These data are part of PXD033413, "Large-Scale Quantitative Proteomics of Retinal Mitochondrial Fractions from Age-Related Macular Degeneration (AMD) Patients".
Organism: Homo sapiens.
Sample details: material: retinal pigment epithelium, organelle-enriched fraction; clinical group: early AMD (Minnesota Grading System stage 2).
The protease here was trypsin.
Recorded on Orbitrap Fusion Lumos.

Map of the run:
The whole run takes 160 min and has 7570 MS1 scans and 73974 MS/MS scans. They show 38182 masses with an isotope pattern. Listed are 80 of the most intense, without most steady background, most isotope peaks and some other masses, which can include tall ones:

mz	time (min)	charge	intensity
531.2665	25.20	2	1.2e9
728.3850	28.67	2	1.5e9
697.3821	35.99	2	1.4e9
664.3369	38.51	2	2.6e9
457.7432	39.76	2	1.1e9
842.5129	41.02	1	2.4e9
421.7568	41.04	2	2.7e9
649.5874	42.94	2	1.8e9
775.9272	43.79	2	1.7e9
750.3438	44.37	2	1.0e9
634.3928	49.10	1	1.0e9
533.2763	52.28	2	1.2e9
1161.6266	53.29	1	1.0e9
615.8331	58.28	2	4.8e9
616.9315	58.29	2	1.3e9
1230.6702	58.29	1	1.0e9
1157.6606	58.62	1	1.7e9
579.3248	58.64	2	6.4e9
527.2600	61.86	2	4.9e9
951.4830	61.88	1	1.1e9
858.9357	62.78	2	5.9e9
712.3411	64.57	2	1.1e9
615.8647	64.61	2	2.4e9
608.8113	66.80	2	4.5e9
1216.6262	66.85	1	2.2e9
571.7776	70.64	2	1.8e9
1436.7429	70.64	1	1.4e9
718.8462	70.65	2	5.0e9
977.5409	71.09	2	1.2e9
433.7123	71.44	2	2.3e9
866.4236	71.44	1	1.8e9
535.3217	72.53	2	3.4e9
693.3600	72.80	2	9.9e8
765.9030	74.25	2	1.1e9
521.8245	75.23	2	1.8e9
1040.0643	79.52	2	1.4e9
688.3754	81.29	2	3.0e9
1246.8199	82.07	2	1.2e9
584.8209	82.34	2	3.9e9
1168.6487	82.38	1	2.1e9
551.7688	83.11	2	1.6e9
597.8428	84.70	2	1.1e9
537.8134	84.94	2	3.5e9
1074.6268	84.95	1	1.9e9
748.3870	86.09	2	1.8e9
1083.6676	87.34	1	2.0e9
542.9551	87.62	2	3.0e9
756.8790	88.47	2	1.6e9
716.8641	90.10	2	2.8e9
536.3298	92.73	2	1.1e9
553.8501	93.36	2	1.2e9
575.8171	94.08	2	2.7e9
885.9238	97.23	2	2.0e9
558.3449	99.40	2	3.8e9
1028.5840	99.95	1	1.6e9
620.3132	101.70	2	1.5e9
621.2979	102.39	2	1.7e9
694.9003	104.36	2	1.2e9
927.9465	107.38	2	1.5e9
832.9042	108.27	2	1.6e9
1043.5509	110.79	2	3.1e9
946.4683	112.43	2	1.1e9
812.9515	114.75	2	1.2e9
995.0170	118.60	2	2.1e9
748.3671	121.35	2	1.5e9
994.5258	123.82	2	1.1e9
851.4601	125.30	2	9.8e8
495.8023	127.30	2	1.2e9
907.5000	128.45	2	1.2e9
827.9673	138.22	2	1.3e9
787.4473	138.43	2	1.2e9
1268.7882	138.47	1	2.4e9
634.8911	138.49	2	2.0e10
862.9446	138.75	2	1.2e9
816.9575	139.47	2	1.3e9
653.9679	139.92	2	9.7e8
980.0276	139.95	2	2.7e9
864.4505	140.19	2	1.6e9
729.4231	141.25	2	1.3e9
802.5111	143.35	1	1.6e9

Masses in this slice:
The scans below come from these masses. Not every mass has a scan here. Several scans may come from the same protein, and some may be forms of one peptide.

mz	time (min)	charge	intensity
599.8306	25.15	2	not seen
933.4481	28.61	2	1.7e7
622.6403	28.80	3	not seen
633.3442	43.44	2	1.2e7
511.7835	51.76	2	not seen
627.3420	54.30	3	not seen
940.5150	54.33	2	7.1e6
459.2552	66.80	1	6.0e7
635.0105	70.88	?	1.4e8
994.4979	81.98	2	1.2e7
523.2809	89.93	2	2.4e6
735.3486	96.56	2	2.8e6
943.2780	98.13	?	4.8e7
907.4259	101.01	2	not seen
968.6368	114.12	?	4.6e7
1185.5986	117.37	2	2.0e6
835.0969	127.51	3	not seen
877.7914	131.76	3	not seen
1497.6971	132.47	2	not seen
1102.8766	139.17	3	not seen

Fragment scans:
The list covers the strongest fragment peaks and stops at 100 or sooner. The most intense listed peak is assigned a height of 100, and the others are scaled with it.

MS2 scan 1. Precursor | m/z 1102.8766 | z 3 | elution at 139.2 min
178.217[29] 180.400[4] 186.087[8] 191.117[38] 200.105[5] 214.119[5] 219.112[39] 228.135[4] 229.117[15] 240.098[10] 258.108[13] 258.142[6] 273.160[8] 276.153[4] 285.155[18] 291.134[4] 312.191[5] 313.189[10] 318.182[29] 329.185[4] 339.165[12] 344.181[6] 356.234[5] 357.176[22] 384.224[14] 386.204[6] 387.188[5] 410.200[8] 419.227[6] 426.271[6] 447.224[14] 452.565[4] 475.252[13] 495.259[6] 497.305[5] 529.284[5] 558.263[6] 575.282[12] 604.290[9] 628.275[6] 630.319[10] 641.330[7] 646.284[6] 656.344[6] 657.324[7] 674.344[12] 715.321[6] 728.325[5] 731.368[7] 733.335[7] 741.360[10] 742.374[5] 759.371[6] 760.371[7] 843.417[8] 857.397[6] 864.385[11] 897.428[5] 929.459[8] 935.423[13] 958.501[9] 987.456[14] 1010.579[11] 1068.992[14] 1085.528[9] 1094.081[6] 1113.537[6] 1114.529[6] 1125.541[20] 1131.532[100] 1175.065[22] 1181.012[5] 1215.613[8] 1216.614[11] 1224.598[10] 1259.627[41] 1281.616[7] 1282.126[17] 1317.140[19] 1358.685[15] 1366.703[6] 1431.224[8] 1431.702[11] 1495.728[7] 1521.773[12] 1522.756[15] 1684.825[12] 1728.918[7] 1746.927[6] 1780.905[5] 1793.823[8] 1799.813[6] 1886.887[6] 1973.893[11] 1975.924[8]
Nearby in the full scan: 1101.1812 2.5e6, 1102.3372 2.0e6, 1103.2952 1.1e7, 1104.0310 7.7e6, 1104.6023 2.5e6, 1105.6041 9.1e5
Peaks accounted for: 186.087 is int AN; 191.117 is a2; 200.105 is int AQ; 214.119 is int NV; 219.112 is b2; 228.135 is int QV; 229.117 is int VE; 240.098 is int EQ-H2O; 258.108 is int EQ; 258.142 is y2-H2O; 276.153 is y2; 285.155 is int VAN; 313.189 is int NVV; 318.182 is b3; 339.165 is int VEQ-H2O; 357.176 is int VEQ; 384.224 is int VANV; 386.204 is y3-H2O; 387.188 is y3-NH3; 419.227 is a4; 426.271 is int NVVL; 447.224 is b4; 475.252 is y4; 558.263 is b5-NH3; 575.282 is b5; 604.290 is y5; 630.319 is y11^2+; 656.344 is b6-H2O; 657.324 is b6-NH3; 674.344 is b6; 715.321 is y6-H2O; 733.335 is y6; 864.385 is y7; 935.423 is y8; 958.501 is b9; 987.456 is y17^2+; 1068.992 is y18^2+; 1113.537 is y10-H2O; 1114.529 is y10-NH3; 1125.541 is y19^2+; 1131.532 is y10; 1175.065 is y20^2+; 1215.613 is y21-H2O^2+; 1224.598 is y21^2+; 1259.627 is y11; 1281.616 is y22^2+; 1282.126 is y22^2+ isotope; 1317.140 is y23^2+; 1358.685 is y12; 1366.703 is y24^2+; 1521.773 is y13; 1684.825 is y14; 1886.887 is y16; 1973.893 is y17
Ranked matches:
1. AFVEQVANVVLYSSDYYVKPVAMEEAQEK	0.99
Source protein: S-arrestin (SAG, P10523)

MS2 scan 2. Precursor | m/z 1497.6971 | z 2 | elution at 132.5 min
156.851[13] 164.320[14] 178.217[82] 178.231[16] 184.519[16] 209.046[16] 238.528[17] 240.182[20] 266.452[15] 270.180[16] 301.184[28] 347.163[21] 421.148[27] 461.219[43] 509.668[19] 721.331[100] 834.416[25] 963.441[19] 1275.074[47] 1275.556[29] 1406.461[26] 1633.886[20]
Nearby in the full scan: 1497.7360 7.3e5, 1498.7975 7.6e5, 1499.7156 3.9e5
Peaks accounted for: 301.184 is y3; 461.219 is y4; 721.331 is y6; 834.416 is y7
Ranked matches:
1. YLGIPGDKEYC[+57.0215]ISSDDLFSLPYC[+57.0215]PGK	0.60
Source protein: Thioredoxin reductase 1, cytoplasmic (TXNRD1, Q16881), if the peptide is right

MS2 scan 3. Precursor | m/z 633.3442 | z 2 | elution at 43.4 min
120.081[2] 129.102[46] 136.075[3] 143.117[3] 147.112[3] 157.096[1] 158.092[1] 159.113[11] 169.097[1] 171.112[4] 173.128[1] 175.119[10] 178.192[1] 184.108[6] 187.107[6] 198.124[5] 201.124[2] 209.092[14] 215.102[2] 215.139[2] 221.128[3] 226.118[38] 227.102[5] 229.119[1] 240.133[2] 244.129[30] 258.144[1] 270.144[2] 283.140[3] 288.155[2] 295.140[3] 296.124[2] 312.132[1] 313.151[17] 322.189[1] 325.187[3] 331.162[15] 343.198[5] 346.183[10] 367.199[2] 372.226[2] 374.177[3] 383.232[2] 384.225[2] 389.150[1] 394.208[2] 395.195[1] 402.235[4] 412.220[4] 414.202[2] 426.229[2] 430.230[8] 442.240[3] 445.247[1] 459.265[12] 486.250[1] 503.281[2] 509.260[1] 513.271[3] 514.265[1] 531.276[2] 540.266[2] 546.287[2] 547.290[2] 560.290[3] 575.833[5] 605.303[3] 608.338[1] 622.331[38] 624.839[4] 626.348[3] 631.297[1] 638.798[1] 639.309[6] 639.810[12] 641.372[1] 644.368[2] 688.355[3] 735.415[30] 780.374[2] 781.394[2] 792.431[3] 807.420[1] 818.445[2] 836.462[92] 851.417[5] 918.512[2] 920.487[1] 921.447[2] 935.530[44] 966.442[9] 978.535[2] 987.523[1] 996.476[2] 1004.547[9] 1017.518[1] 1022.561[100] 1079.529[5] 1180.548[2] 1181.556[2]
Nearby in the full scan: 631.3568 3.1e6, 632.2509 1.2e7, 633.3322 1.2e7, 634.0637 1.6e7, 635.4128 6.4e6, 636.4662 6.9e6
Peaks accounted for: 136.075 is immonium Y; 143.117 is int LG-CO; 158.092 is y1-NH3; 171.112 is int LG; 173.128 is int VT-CO; 175.119 is y1; 201.124 is int VT; 215.139 is int TI; 226.118 is b2-H2O; 227.102 is b2-NH3; 244.129 is b2; 270.144 is int SVT-H2O; 288.155 is int SVT; 313.151 is b3-H2O; 331.162 is b3; 346.183 is y3; 402.235 is a4; 412.220 is b4-H2O; 430.230 is b4; 442.240 is y4-NH3; 459.265 is y4; 503.281 is a5; 513.271 is b5-H2O; 531.276 is b5; 546.287 is b10^2+; 575.833 is y10^2+; 605.303 is y5-NH3; 622.331 is y5; 626.348 is b6-H2O; 735.415 is y6; 807.420 is b7; 818.445 is y7-H2O; 836.462 is y7; 918.512 is y8-NH3; 935.530 is y8; 1004.547 is y9-H2O; 1022.561 is y9
Ranked matches:
1. DKSVTIYLGNR	0.99
Source protein: S-arrestin (SAG, P10523)
Probable second peptide in the scan: SVIDYQTHFR (2+, m/z 633.32): 187.107 is b2; 322.189 is y2; 560.290 is y4; 688.355 is y5; 851.417 is y6; 966.442 is y7; 1079.529 is y8

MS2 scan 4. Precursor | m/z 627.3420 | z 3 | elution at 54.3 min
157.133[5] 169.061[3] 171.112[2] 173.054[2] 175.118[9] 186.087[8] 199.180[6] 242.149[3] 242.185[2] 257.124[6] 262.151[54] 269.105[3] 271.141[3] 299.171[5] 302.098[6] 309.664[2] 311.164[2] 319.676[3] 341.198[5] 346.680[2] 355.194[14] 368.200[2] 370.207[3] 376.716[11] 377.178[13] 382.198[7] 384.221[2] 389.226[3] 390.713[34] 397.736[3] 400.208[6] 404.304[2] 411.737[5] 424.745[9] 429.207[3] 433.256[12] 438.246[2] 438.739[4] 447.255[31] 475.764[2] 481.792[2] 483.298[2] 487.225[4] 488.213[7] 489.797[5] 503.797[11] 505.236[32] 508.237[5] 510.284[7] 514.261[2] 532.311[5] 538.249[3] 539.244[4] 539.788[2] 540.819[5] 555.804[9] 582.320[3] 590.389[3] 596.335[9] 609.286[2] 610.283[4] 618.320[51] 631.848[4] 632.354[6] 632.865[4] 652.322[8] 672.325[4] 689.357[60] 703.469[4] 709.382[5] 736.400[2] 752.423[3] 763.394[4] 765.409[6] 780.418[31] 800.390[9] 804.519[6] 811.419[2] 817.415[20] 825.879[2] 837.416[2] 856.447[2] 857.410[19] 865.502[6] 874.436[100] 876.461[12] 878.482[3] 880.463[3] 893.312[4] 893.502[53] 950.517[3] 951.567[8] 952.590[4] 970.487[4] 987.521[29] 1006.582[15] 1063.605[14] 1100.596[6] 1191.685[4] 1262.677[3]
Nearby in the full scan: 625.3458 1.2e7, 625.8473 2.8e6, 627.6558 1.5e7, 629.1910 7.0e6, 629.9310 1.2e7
Peaks accounted for: 171.112 is int LG; 175.118 is y1; 186.087 is int GQ; 242.149 is int LQ; 242.185 is b2; 257.124 is int GQA; 262.151 is y2; 269.105 is int MH; 271.141 is int QAA; 299.171 is int LGQ; 309.664 is y5^2+; 311.164 is b5-NH3^2+; 319.676 is b5^2+; 346.680 is b6-NH3^2+; 355.194 is b6^2+; 370.207 is int LGQA; 377.178 is y3; 382.198 is b7-NH3^2+; 384.221 is int QAAL; 390.713 is b7^2+; 400.208 is y7-H2O^2+; 429.207 is y8-NH3^2+; 438.246 is b8-H2O^2+; 438.739 is b8-NH3^2+; 447.255 is b8^2+; 487.225 is y4-H2O; 488.213 is y4-NH3; 503.797 is b9^2+; 505.236 is y4; 510.284 is b4; 532.311 is b10^2+; 596.335 is b11^2+; 618.320 is y5; 672.325 is y6-NH3; 689.357 is y6; 709.382 is b6; 752.423 is b14^2+; 763.394 is b7-NH3; 780.418 is b7; 800.390 is y7-NH3; 817.415 is y7; 857.410 is y8-NH3; 865.502 is a8; 874.436 is y8; 876.461 is y16^2+; 893.502 is b8; 970.487 is y9-NH3; 987.521 is y9; 1006.582 is b9; 1063.605 is b10; 1100.596 is y10
Ranked matches:
1. KLMHQAALLGQALQDSR	0.99
Source protein: Thioredoxin reductase 1, cytoplasmic (TXNRD1, Q16881)

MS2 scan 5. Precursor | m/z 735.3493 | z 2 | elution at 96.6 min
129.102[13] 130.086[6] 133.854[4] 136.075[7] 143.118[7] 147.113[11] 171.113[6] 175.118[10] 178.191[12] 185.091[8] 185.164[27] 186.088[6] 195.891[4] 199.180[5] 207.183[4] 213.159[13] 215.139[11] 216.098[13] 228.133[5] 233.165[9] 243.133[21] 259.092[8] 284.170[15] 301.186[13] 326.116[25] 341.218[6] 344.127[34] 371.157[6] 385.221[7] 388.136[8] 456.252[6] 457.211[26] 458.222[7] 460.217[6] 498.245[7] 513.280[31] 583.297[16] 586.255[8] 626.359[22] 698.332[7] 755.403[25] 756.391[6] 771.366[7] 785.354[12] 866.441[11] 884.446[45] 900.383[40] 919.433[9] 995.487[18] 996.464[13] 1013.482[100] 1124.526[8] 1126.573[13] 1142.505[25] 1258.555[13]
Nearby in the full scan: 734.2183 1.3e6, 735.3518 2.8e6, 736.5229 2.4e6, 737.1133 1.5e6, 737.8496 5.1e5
Peaks accounted for: 129.102 is y1-H2O; 130.086 is y1-NH3; 143.118 is int LG-CO; 147.113 is y1; 171.113 is int LG; 215.139 is int LE-CO; 243.133 is int LE; 259.092 is int EE; 284.170 is y2; 326.116 is b3-H2O; 344.127 is b3; 385.221 is y3; 388.136 is int EEE; 456.252 is y4; 457.211 is b4; 498.245 is y9-H2O^2+; 513.280 is y5; 586.255 is b5; 626.359 is y6; 755.403 is y7; 866.441 is y8-H2O; 884.446 is y8; 995.487 is y9-H2O; 996.464 is y9-NH3; 1013.482 is y9; 1126.573 is y10
Ranked matches:
1. C[+39.9949]SLLEEELGATHK	0.70
Source protein: Liprin-alpha-1 (PPFIA1, Q13136), if the peptide is right

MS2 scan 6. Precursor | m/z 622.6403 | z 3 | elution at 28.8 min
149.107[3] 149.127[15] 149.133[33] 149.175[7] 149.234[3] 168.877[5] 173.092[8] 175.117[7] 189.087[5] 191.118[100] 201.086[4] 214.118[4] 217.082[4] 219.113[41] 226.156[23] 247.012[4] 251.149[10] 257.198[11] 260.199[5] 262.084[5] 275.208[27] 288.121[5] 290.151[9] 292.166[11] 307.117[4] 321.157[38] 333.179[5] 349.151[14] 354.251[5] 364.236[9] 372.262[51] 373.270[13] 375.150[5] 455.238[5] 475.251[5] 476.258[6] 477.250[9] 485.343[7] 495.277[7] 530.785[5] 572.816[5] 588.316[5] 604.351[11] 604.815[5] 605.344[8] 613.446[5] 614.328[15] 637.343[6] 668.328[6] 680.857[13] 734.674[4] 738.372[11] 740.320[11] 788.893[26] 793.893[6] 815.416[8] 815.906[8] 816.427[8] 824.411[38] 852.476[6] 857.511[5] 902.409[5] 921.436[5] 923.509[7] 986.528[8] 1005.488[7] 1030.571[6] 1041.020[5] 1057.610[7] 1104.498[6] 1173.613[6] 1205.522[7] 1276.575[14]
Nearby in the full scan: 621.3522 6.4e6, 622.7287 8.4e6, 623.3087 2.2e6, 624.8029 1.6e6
Peaks accounted for: 173.092 is int AT; 189.087 is int ST; 191.118 is a2; 201.086 is int AE; 217.082 is int TD; 219.113 is b2; 226.156 is int PK; 257.198 is y2-H2O; 275.208 is y2; 288.121 is int ATD; 290.151 is b3; 354.251 is y3-H2O; 372.262 is y3; 485.343 is y4; 613.446 is y5; 637.343 is y11^2+; 680.857 is y12^2+; 738.372 is y13^2+; 788.893 is y14^2+; 815.416 is y15-H2O^2+; 815.906 is y15-NH3^2+; 824.411 is y15^2+; 857.511 is y7; 1057.610 is y9
Ranked matches:
1. AFATDSTDAEEDKIPKK	0.99
Source protein: S-arrestin (SAG, P10523)

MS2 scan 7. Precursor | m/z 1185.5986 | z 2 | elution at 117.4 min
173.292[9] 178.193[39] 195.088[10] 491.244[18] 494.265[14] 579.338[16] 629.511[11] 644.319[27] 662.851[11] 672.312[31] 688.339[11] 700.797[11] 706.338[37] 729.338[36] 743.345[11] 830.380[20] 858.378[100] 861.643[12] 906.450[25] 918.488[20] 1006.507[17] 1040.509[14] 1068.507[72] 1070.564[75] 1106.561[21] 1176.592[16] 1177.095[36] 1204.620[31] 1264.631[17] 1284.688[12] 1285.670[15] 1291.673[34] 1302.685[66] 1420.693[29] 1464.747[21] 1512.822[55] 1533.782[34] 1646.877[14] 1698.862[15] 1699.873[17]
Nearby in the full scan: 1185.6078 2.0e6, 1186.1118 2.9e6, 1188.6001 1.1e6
Peaks accounted for: nothing assigned
Ranked matches: not identified

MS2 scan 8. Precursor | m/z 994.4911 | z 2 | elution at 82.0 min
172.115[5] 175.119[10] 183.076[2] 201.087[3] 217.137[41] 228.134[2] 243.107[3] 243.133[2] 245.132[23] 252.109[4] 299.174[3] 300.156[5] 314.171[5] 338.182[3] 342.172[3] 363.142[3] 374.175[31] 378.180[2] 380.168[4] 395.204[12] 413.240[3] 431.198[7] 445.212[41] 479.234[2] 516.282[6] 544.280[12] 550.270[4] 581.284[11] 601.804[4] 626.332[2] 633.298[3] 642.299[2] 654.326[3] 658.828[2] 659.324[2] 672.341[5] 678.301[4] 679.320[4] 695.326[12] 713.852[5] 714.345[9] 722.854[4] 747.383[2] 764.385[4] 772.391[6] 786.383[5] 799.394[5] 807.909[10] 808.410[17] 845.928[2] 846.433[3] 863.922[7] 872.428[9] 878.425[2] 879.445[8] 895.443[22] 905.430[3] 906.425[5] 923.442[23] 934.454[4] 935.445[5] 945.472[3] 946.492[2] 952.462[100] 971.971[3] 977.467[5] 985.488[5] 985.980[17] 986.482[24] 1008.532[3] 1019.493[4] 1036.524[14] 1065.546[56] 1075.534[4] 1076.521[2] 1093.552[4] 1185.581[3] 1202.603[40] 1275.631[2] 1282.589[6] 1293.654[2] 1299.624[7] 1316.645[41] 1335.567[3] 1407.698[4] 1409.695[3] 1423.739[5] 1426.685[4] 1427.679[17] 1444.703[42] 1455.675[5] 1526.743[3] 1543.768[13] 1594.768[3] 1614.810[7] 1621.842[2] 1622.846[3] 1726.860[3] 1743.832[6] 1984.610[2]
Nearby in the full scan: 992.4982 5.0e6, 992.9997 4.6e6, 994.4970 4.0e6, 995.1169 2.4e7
Peaks accounted for: 175.119 is y1; 183.076 is int EA-H2O; 201.087 is int EA; 217.137 is a2; 228.134 is int VQ; 243.107 is int QN; 243.133 is int IE; 245.132 is b2; 252.109 is int NH; 299.174 is int AVQ; 300.156 is int EAV; 314.171 is int IEA; 338.182 is y2; 374.175 is b3; 378.180 is y3-NH3; 380.168 is int QNH; 395.204 is y3; 413.240 is int IEAV; 445.212 is b4; 479.234 is int VQNH; 516.282 is a5; 544.280 is b5; 581.284 is y4; 601.804 is y10^2+; 654.326 is b6-H2O; 658.828 is y11^2+; 659.324 is y11^2+ isotope; 672.341 is b6; 678.301 is y5-NH3; 695.326 is y5; 713.852 is y12-H2O^2+; 714.345 is y12-NH3^2+; 722.854 is y12^2+; 772.391 is y13^2+; 786.383 is b7; 799.394 is y14-NH3^2+; 807.909 is y14^2+; 808.410 is y6; 863.922 is y15-NH3^2+; 872.428 is y15^2+; 878.425 is y7-NH3; 895.443 is y7; 905.430 is b8-H2O; 923.442 is b8; 934.454 is y8-H2O; 935.445 is y8-NH3; 952.462 is y8; 985.488 is p-H2O^2+; 985.980 is p-NH3^2+; 986.482 is p-NH3^2+ isotope; 1008.532 is a9; 1019.493 is b9-NH3; 1036.524 is b9; 1065.546 is y9; 1075.534 is b10-H2O; 1076.521 is b10-NH3; 1093.552 is b10; 1185.581 is y10-NH3; 1202.603 is y10; 1293.654 is b12; 1299.624 is y11-NH3; 1316.645 is y11; 1407.698 is b13; 1426.685 is y12-H2O; 1427.679 is y12-NH3; 1444.703 is y12; 1526.743 is y13-NH3; 1543.768 is y13; 1614.810 is y14
Ranked matches:
1. MIEAVQNHIGSLNWGYR	0.99
Source protein: Thioredoxin reductase 1, cytoplasmic (TXNRD1, Q16881)

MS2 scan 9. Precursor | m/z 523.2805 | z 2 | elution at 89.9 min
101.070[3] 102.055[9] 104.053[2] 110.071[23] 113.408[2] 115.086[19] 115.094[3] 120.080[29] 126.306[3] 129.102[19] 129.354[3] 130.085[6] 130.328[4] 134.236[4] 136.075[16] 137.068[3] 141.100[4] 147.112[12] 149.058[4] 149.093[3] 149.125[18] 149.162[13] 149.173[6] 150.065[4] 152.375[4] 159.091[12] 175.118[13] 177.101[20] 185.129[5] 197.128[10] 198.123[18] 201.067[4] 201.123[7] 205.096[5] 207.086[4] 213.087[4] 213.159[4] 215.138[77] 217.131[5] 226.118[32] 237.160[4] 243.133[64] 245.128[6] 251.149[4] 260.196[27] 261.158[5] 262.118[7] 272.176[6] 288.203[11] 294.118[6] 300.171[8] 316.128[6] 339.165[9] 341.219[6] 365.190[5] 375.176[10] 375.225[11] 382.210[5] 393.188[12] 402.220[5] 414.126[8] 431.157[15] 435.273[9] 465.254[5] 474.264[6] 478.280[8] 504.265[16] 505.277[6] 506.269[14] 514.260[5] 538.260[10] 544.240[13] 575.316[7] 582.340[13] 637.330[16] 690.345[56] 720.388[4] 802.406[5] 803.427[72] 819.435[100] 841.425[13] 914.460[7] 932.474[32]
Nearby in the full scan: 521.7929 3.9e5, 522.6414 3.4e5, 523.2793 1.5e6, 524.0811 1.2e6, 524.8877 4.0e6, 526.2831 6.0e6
Peaks accounted for: 102.055 is immonium E; 129.102 is y1-H2O; 130.085 is y1-NH3; 147.112 is y1; 159.091 is immonium W; 215.138 is a2; 243.133 is b2; 260.196 is y2; 375.225 is y3; 402.220 is y6^2+; 431.157 is int WED; 504.265 is y4; 544.240 is int IWED; 690.345 is y5; 803.427 is y6; 914.460 is y7-H2O; 932.474 is y7
Ranked matches:
1. LEIWEDLK	0.99
Source protein: Peroxisomal biogenesis factor 3 (PEX3, P56589)

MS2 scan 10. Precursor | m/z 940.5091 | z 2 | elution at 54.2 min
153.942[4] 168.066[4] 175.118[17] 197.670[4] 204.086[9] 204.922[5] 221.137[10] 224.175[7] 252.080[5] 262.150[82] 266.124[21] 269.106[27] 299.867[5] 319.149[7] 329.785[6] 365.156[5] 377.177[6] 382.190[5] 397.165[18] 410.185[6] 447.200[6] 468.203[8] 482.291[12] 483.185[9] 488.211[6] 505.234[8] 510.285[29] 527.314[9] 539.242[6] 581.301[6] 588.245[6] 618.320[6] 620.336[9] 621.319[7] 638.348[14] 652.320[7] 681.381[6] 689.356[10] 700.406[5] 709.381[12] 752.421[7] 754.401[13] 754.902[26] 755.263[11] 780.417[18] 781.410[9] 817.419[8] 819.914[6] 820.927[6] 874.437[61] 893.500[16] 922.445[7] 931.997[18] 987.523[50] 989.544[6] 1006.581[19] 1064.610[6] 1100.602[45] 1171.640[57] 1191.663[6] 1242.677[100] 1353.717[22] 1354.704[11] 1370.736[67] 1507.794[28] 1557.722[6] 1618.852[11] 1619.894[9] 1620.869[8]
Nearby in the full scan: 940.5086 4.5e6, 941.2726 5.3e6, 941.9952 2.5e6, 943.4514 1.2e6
Same neutral mass as scan 4, at another charge and at about the same time. Recurring here: that scan's y3, y4, y5, y6, y7, y8, y9 and y10.
Peaks accounted for: 175.118 is y1; 224.175 is b2-H2O; 262.150 is y2; 266.124 is int HQ; 269.106 is int MH; 377.177 is y3; 382.190 is int LMH; 397.165 is int MHQ; 468.203 is int MHQA; 482.291 is a4; 488.211 is y4-NH3; 505.234 is y4; 510.285 is b4; 618.320 is y5; 620.336 is b5-H2O; 621.319 is b5-NH3; 638.348 is b5; 681.381 is a6; 689.356 is y6; 709.381 is b6; 752.421 is b14^2+; 754.401 is y14^2+; 780.417 is b7; 817.419 is y7; 819.914 is y15^2+; 874.437 is y8; 893.500 is b8; 931.997 is p-NH3^2+; 987.523 is y9; 1006.581 is b9; 1100.602 is y10; 1171.640 is y11; 1191.663 is b11; 1242.677 is y12; 1353.717 is y13-NH3; 1370.736 is y13; 1507.794 is y14
Ranked matches:
1. KLMHQAALLGQALQDSR	0.99
Source protein: Thioredoxin reductase 1, cytoplasmic (TXNRD1, Q16881)

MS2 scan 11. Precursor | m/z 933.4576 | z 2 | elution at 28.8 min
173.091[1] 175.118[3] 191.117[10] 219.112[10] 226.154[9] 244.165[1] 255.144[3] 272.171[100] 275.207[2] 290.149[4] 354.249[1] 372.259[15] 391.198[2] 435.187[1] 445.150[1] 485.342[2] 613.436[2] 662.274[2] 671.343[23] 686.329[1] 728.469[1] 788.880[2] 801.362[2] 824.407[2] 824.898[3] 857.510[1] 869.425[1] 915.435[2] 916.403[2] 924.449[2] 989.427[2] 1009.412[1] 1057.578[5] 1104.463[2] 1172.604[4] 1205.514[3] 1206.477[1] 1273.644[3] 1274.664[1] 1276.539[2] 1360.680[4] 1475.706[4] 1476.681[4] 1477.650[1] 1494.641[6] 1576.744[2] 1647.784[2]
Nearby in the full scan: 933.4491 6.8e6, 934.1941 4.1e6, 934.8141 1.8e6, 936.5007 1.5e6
Same neutral mass as scan 6, at another charge and at about the same time. Recurring here: scan 6's b3, y2, y3, y4, y5, y7, y14^2+ and y15^2+.
Peaks accounted for: 191.117 is a2; 219.112 is b2; 275.207 is y2; 290.149 is b3; 354.249 is y3-H2O; 372.259 is y3; 391.198 is b4; 435.187 is int FATD; 485.342 is y4; 613.436 is y5; 728.469 is y6; 788.880 is y14^2+; 824.407 is y15^2+; 857.510 is y7; 924.449 is p-H2O^2+; 1009.412 is b10; 1057.578 is y9; 1172.604 is y10; 1273.644 is y11; 1360.680 is y12; 1475.706 is y13; 1477.650 is b14-NH3; 1494.641 is b14; 1576.744 is y14; 1647.784 is y15
Ranked matches:
1. AFATDSTDAEEDKIPKK	0.99
Source protein: S-arrestin (SAG, P10523)

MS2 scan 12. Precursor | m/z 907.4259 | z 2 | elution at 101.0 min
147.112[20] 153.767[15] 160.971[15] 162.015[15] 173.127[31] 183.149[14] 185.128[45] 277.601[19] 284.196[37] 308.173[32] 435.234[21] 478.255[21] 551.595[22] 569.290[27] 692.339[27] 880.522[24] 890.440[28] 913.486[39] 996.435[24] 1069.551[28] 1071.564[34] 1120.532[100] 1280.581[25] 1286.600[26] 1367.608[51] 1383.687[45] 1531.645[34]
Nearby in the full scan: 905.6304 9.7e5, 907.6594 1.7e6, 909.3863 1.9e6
Peaks accounted for: 147.112 is y1; 185.128 is b2; 284.196 is b3; 478.255 is y4; 1120.532 is y10
Ranked matches:
1. IAVYSC[+57.0215]PFD[-18.0106]GMITETK	0.35
Source protein: T-complex protein 1 subunit theta (CCT8, P50990), if the peptide is right

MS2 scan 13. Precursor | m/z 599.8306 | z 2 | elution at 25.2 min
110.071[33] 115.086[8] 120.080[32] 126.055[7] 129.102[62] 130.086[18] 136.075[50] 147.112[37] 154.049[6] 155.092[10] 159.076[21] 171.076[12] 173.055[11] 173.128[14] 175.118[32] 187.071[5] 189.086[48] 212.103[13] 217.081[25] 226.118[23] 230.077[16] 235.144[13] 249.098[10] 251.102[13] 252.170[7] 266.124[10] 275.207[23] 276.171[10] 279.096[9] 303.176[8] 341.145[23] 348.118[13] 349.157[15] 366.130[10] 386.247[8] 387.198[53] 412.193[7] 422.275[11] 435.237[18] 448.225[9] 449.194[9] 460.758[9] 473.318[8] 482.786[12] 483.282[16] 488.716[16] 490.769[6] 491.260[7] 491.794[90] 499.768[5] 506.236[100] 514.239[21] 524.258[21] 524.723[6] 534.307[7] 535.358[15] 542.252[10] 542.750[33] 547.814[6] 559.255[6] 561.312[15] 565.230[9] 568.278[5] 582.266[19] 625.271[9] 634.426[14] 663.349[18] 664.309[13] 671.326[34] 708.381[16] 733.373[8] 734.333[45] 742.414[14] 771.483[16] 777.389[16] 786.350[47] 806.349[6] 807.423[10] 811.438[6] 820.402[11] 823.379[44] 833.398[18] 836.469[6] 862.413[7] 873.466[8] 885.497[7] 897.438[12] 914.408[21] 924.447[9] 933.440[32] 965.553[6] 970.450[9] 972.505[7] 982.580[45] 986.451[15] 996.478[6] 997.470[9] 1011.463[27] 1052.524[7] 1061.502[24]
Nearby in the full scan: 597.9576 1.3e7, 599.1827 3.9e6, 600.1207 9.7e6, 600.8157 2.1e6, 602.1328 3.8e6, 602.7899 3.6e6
Peaks accounted for: 110.071 is immonium H; 120.080 is immonium F; 129.102 is y1-H2O; 130.086 is y1-NH3; 147.112 is y1; 189.086 is a2; 217.081 is b2; 275.207 is y2; 341.145 is int EPN; 386.247 is y6^2+; 422.275 is y3; 448.225 is int PNHV; 483.282 is y8-NH3^2+; 491.794 is y8^2+; 535.358 is y4; 561.312 is int PNHVI; 565.230 is b5; 634.426 is y5; 708.381 is int PNHVIF; 771.483 is y6; 777.389 is b7; 924.447 is b8; 965.553 is y8-NH3; 982.580 is y8
Ranked matches:
1. SEPNHVIFKK	0.99
Source protein: S-arrestin (SAG, P10523)
Probable second peptide in the scan: DGGFC[+57.0215]EVC[+57.0215]KK (2+, m/z 600.26): 173.055 is b2; 230.077 is b3; 435.237 is y3; 534.307 is y4; 663.349 is y5; 823.379 is y6; 970.450 is y7

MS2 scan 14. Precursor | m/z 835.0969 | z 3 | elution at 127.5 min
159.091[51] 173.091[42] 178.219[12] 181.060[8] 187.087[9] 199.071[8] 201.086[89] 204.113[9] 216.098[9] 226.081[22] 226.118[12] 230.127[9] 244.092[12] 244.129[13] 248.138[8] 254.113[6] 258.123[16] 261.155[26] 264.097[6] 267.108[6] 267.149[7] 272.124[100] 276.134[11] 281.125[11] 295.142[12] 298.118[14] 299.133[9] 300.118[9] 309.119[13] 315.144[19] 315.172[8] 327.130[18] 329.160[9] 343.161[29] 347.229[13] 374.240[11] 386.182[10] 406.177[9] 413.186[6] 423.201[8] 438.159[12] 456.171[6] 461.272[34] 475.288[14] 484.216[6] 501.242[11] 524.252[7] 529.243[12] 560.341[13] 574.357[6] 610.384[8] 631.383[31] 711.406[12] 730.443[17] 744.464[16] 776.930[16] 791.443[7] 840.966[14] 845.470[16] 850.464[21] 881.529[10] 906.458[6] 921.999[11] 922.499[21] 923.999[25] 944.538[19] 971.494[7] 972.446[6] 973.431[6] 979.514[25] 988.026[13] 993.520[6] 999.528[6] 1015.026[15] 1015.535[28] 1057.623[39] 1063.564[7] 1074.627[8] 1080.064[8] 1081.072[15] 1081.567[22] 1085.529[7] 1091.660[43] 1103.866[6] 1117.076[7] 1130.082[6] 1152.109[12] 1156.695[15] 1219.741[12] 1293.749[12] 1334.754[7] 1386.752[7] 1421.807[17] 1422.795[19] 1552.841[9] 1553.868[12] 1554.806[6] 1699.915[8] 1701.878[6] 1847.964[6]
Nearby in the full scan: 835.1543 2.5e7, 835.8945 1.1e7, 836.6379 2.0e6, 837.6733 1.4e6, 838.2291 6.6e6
Peaks accounted for: 159.091 is immonium W; 173.091 is a2; 201.086 is b2; 230.127 is int AW-CO; 244.129 is a3; 248.138 is int QF-CO; 254.113 is b3-H2O; 258.123 is int AW; 261.155 is y2; 267.149 is int FF-CO; 272.124 is b3; 276.134 is int QF; 295.142 is int FF; 315.144 is int WQ; 329.160 is int AAW; 343.161 is b4; 374.240 is y3; 386.182 is int AWQ; 423.201 is int QFF; 461.272 is y4; 501.242 is a5; 529.243 is b5; 560.341 is y5; 610.384 is y11^2+; 631.383 is y6; 711.406 is y13^2+; 744.464 is y7; 776.930 is y14^2+; 850.464 is y15^2+; 881.529 is y8; 923.999 is y16^2+; 979.514 is y17-NH3^2+; 988.026 is y17^2+; 1074.627 is y10-NH3; 1081.072 is y18^2+; 1081.567 is y18^2+ isotope; 1091.660 is y10; 1152.109 is y20^2+; 1219.741 is y11; 1334.754 is y12; 1421.807 is y13; 1552.841 is y14; 1699.915 is y15
Ranked matches:
1. AEAAWQFFMSDKPLHLAVSLNK	0.99
Source protein: S-arrestin (SAG, P10523)

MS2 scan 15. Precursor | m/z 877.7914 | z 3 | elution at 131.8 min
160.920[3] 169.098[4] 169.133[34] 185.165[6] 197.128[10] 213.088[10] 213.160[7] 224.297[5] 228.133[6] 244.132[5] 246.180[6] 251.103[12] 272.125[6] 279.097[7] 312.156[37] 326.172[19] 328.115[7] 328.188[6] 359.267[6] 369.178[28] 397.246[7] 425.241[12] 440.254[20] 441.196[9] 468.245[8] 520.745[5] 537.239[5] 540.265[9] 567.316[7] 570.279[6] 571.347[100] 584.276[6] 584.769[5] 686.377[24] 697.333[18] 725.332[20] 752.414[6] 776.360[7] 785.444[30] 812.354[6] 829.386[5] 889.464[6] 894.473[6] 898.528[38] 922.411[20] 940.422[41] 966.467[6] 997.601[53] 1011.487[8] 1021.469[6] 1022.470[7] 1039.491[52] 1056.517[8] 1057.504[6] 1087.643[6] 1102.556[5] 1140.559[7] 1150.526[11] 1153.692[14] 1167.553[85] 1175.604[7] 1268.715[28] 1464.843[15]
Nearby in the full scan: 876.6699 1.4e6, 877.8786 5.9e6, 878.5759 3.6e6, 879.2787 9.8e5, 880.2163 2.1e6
Peaks accounted for: 169.133 is int PV-CO; 185.165 is int VL-CO; 197.128 is int PV; 213.088 is int DP; 213.160 is int VL; 228.133 is int QV; 246.180 is y2; 251.103 is a2; 272.125 is int VDG; 279.097 is b2; 312.156 is int PVD; 326.172 is int PDL; 328.115 is int DPD; 328.188 is int LVD; 359.267 is y3; 369.178 is int PVDG; 425.241 is int LVDP; 468.245 is int PVDGV; 567.316 is int PVDGVV; 571.347 is y5; 584.276 is b10^2+; 686.377 is y6; 697.333 is a6; 725.332 is b6; 785.444 is y7; 812.354 is b7; 898.528 is y8; 922.411 is b8-H2O; 940.422 is b8; 997.601 is y9; 1011.487 is a9; 1021.469 is b9-H2O; 1022.470 is b9-NH3; 1039.491 is b9; 1150.526 is b10-NH3; 1153.692 is y11; 1167.553 is b10; 1268.715 is y12; 1464.843 is y14
Ranked matches:
1. DYID[-18.0106]HVSQVQPVDGVVLVDPDLVK	0.75
2. D[-18.0106]YIDHVSQVQPVDGVVLVDPDLVK	0.10
Source protein: S-arrestin (SAG, P10523)

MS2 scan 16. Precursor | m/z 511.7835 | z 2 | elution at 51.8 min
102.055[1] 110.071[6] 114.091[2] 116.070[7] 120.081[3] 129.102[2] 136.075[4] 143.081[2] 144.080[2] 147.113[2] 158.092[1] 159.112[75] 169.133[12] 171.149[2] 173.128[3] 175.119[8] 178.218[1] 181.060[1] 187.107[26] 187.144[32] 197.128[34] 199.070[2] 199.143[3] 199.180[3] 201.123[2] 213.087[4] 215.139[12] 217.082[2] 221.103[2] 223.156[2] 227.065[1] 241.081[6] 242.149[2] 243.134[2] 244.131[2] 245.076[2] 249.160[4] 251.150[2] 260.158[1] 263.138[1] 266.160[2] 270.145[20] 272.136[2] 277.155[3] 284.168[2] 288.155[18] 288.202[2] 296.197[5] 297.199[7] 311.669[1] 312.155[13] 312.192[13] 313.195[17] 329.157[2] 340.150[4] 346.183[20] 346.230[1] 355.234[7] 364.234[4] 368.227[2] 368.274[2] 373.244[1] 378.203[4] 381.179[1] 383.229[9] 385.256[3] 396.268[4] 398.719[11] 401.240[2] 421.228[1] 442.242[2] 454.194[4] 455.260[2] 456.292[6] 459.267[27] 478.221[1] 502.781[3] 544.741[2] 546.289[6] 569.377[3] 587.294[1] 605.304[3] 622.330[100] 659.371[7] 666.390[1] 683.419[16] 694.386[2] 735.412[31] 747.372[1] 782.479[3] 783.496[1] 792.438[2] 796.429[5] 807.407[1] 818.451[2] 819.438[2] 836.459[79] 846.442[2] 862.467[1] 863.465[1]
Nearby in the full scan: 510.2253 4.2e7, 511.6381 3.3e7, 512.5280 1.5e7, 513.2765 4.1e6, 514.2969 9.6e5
Against scan 3, the neutral mass is about 243.12 Da lighter. Shared peaks include scan 3's y1, y3, y4, y5, y6 and y7. Moved by the same mass: that scan's b4 to 187.107 (b2 here), b5 to 288.155 (b3 here).
Peaks accounted for: 136.075 is immonium Y; 158.092 is y1-NH3; 159.112 is a2; 173.128 is int VT-CO; 175.119 is y1; 187.107 is b2; 187.144 is int TI-CO; 197.128 is int TI-H2O; 201.123 is int VT; 215.139 is int TI; 249.160 is int IY-CO; 260.158 is a3; 270.145 is b3-H2O; 272.136 is y2-NH3; 277.155 is int IY; 288.155 is b3; 311.669 is y5^2+; 329.157 is y3-NH3; 346.183 is y3; 373.244 is a4; 378.203 is int TIY; 383.229 is b4-H2O; 401.240 is b4; 442.242 is y4-NH3; 459.267 is y4; 502.781 is p-H2O^2+; 546.289 is b5-H2O; 605.304 is y5-NH3; 622.330 is y5; 659.371 is b6-H2O; 735.412 is y6; 818.451 is y7-H2O; 819.438 is y7-NH3; 836.459 is y7
Ranked matches:
1. SVTIYLGNR	0.99
Source protein: S-arrestin (SAG, P10523)

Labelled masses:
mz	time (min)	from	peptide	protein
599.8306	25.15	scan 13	SEPNHVIFKK	SAG
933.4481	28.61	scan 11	AFATDSTDAEEDKIPKK	SAG
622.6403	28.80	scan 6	AFATDSTDAEEDKIPKK	SAG
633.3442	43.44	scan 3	DKSVTIYLGNR	SAG
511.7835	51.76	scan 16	SVTIYLGNR	SAG
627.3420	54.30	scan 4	KLMHQAALLGQALQDSR	TXNRD1
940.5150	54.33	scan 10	KLMHQAALLGQALQDSR	TXNRD1
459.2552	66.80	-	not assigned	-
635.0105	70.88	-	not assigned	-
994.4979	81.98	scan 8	MIEAVQNHIGSLNWGYR	TXNRD1
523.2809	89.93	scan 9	LEIWEDLK	PEX3
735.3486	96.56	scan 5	C[+39.9949]SLLEEELGATHK (uncertain)	PPFIA1, if the peptide is right
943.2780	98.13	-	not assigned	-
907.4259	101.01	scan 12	IAVYSC[+57.0215]PFD[-18.0106]GMITETK (only a guess)	CCT8, if the peptide is right
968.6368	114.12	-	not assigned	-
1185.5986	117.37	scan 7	not assigned	-
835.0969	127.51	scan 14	AEAAWQFFMSDKPLHLAVSLNK	SAG
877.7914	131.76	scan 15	DYID[-18.0106]HVSQVQPVDGVVLVDPDLVK (site uncertain)	SAG
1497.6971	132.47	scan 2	YLGIPGDKEYC[+57.0215]ISSDDLFSLPYC[+57.0215]PGK (uncertain)	TXNRD1, if the peptide is right
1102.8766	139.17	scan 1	AFVEQVANVVLYSSDYYVKPVAMEEAQEK	SAG

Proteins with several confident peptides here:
- Scans 1, 3, 6, 11, 13, 14, 15 and 16: 7 peptides of S-arrestin (SAG, P10523). These scans cover residues 10-19, 23-57, 155-171, 194-215 and 243-271 of its 405 residues.
- Scans 4, 8 and 10: 2 peptides of Thioredoxin reductase 1, cytoplasmic (TXNRD1, Q16881). These scans cover residues 218-234 and 251-267 of its 649 residues. Scan 2 may belong here too.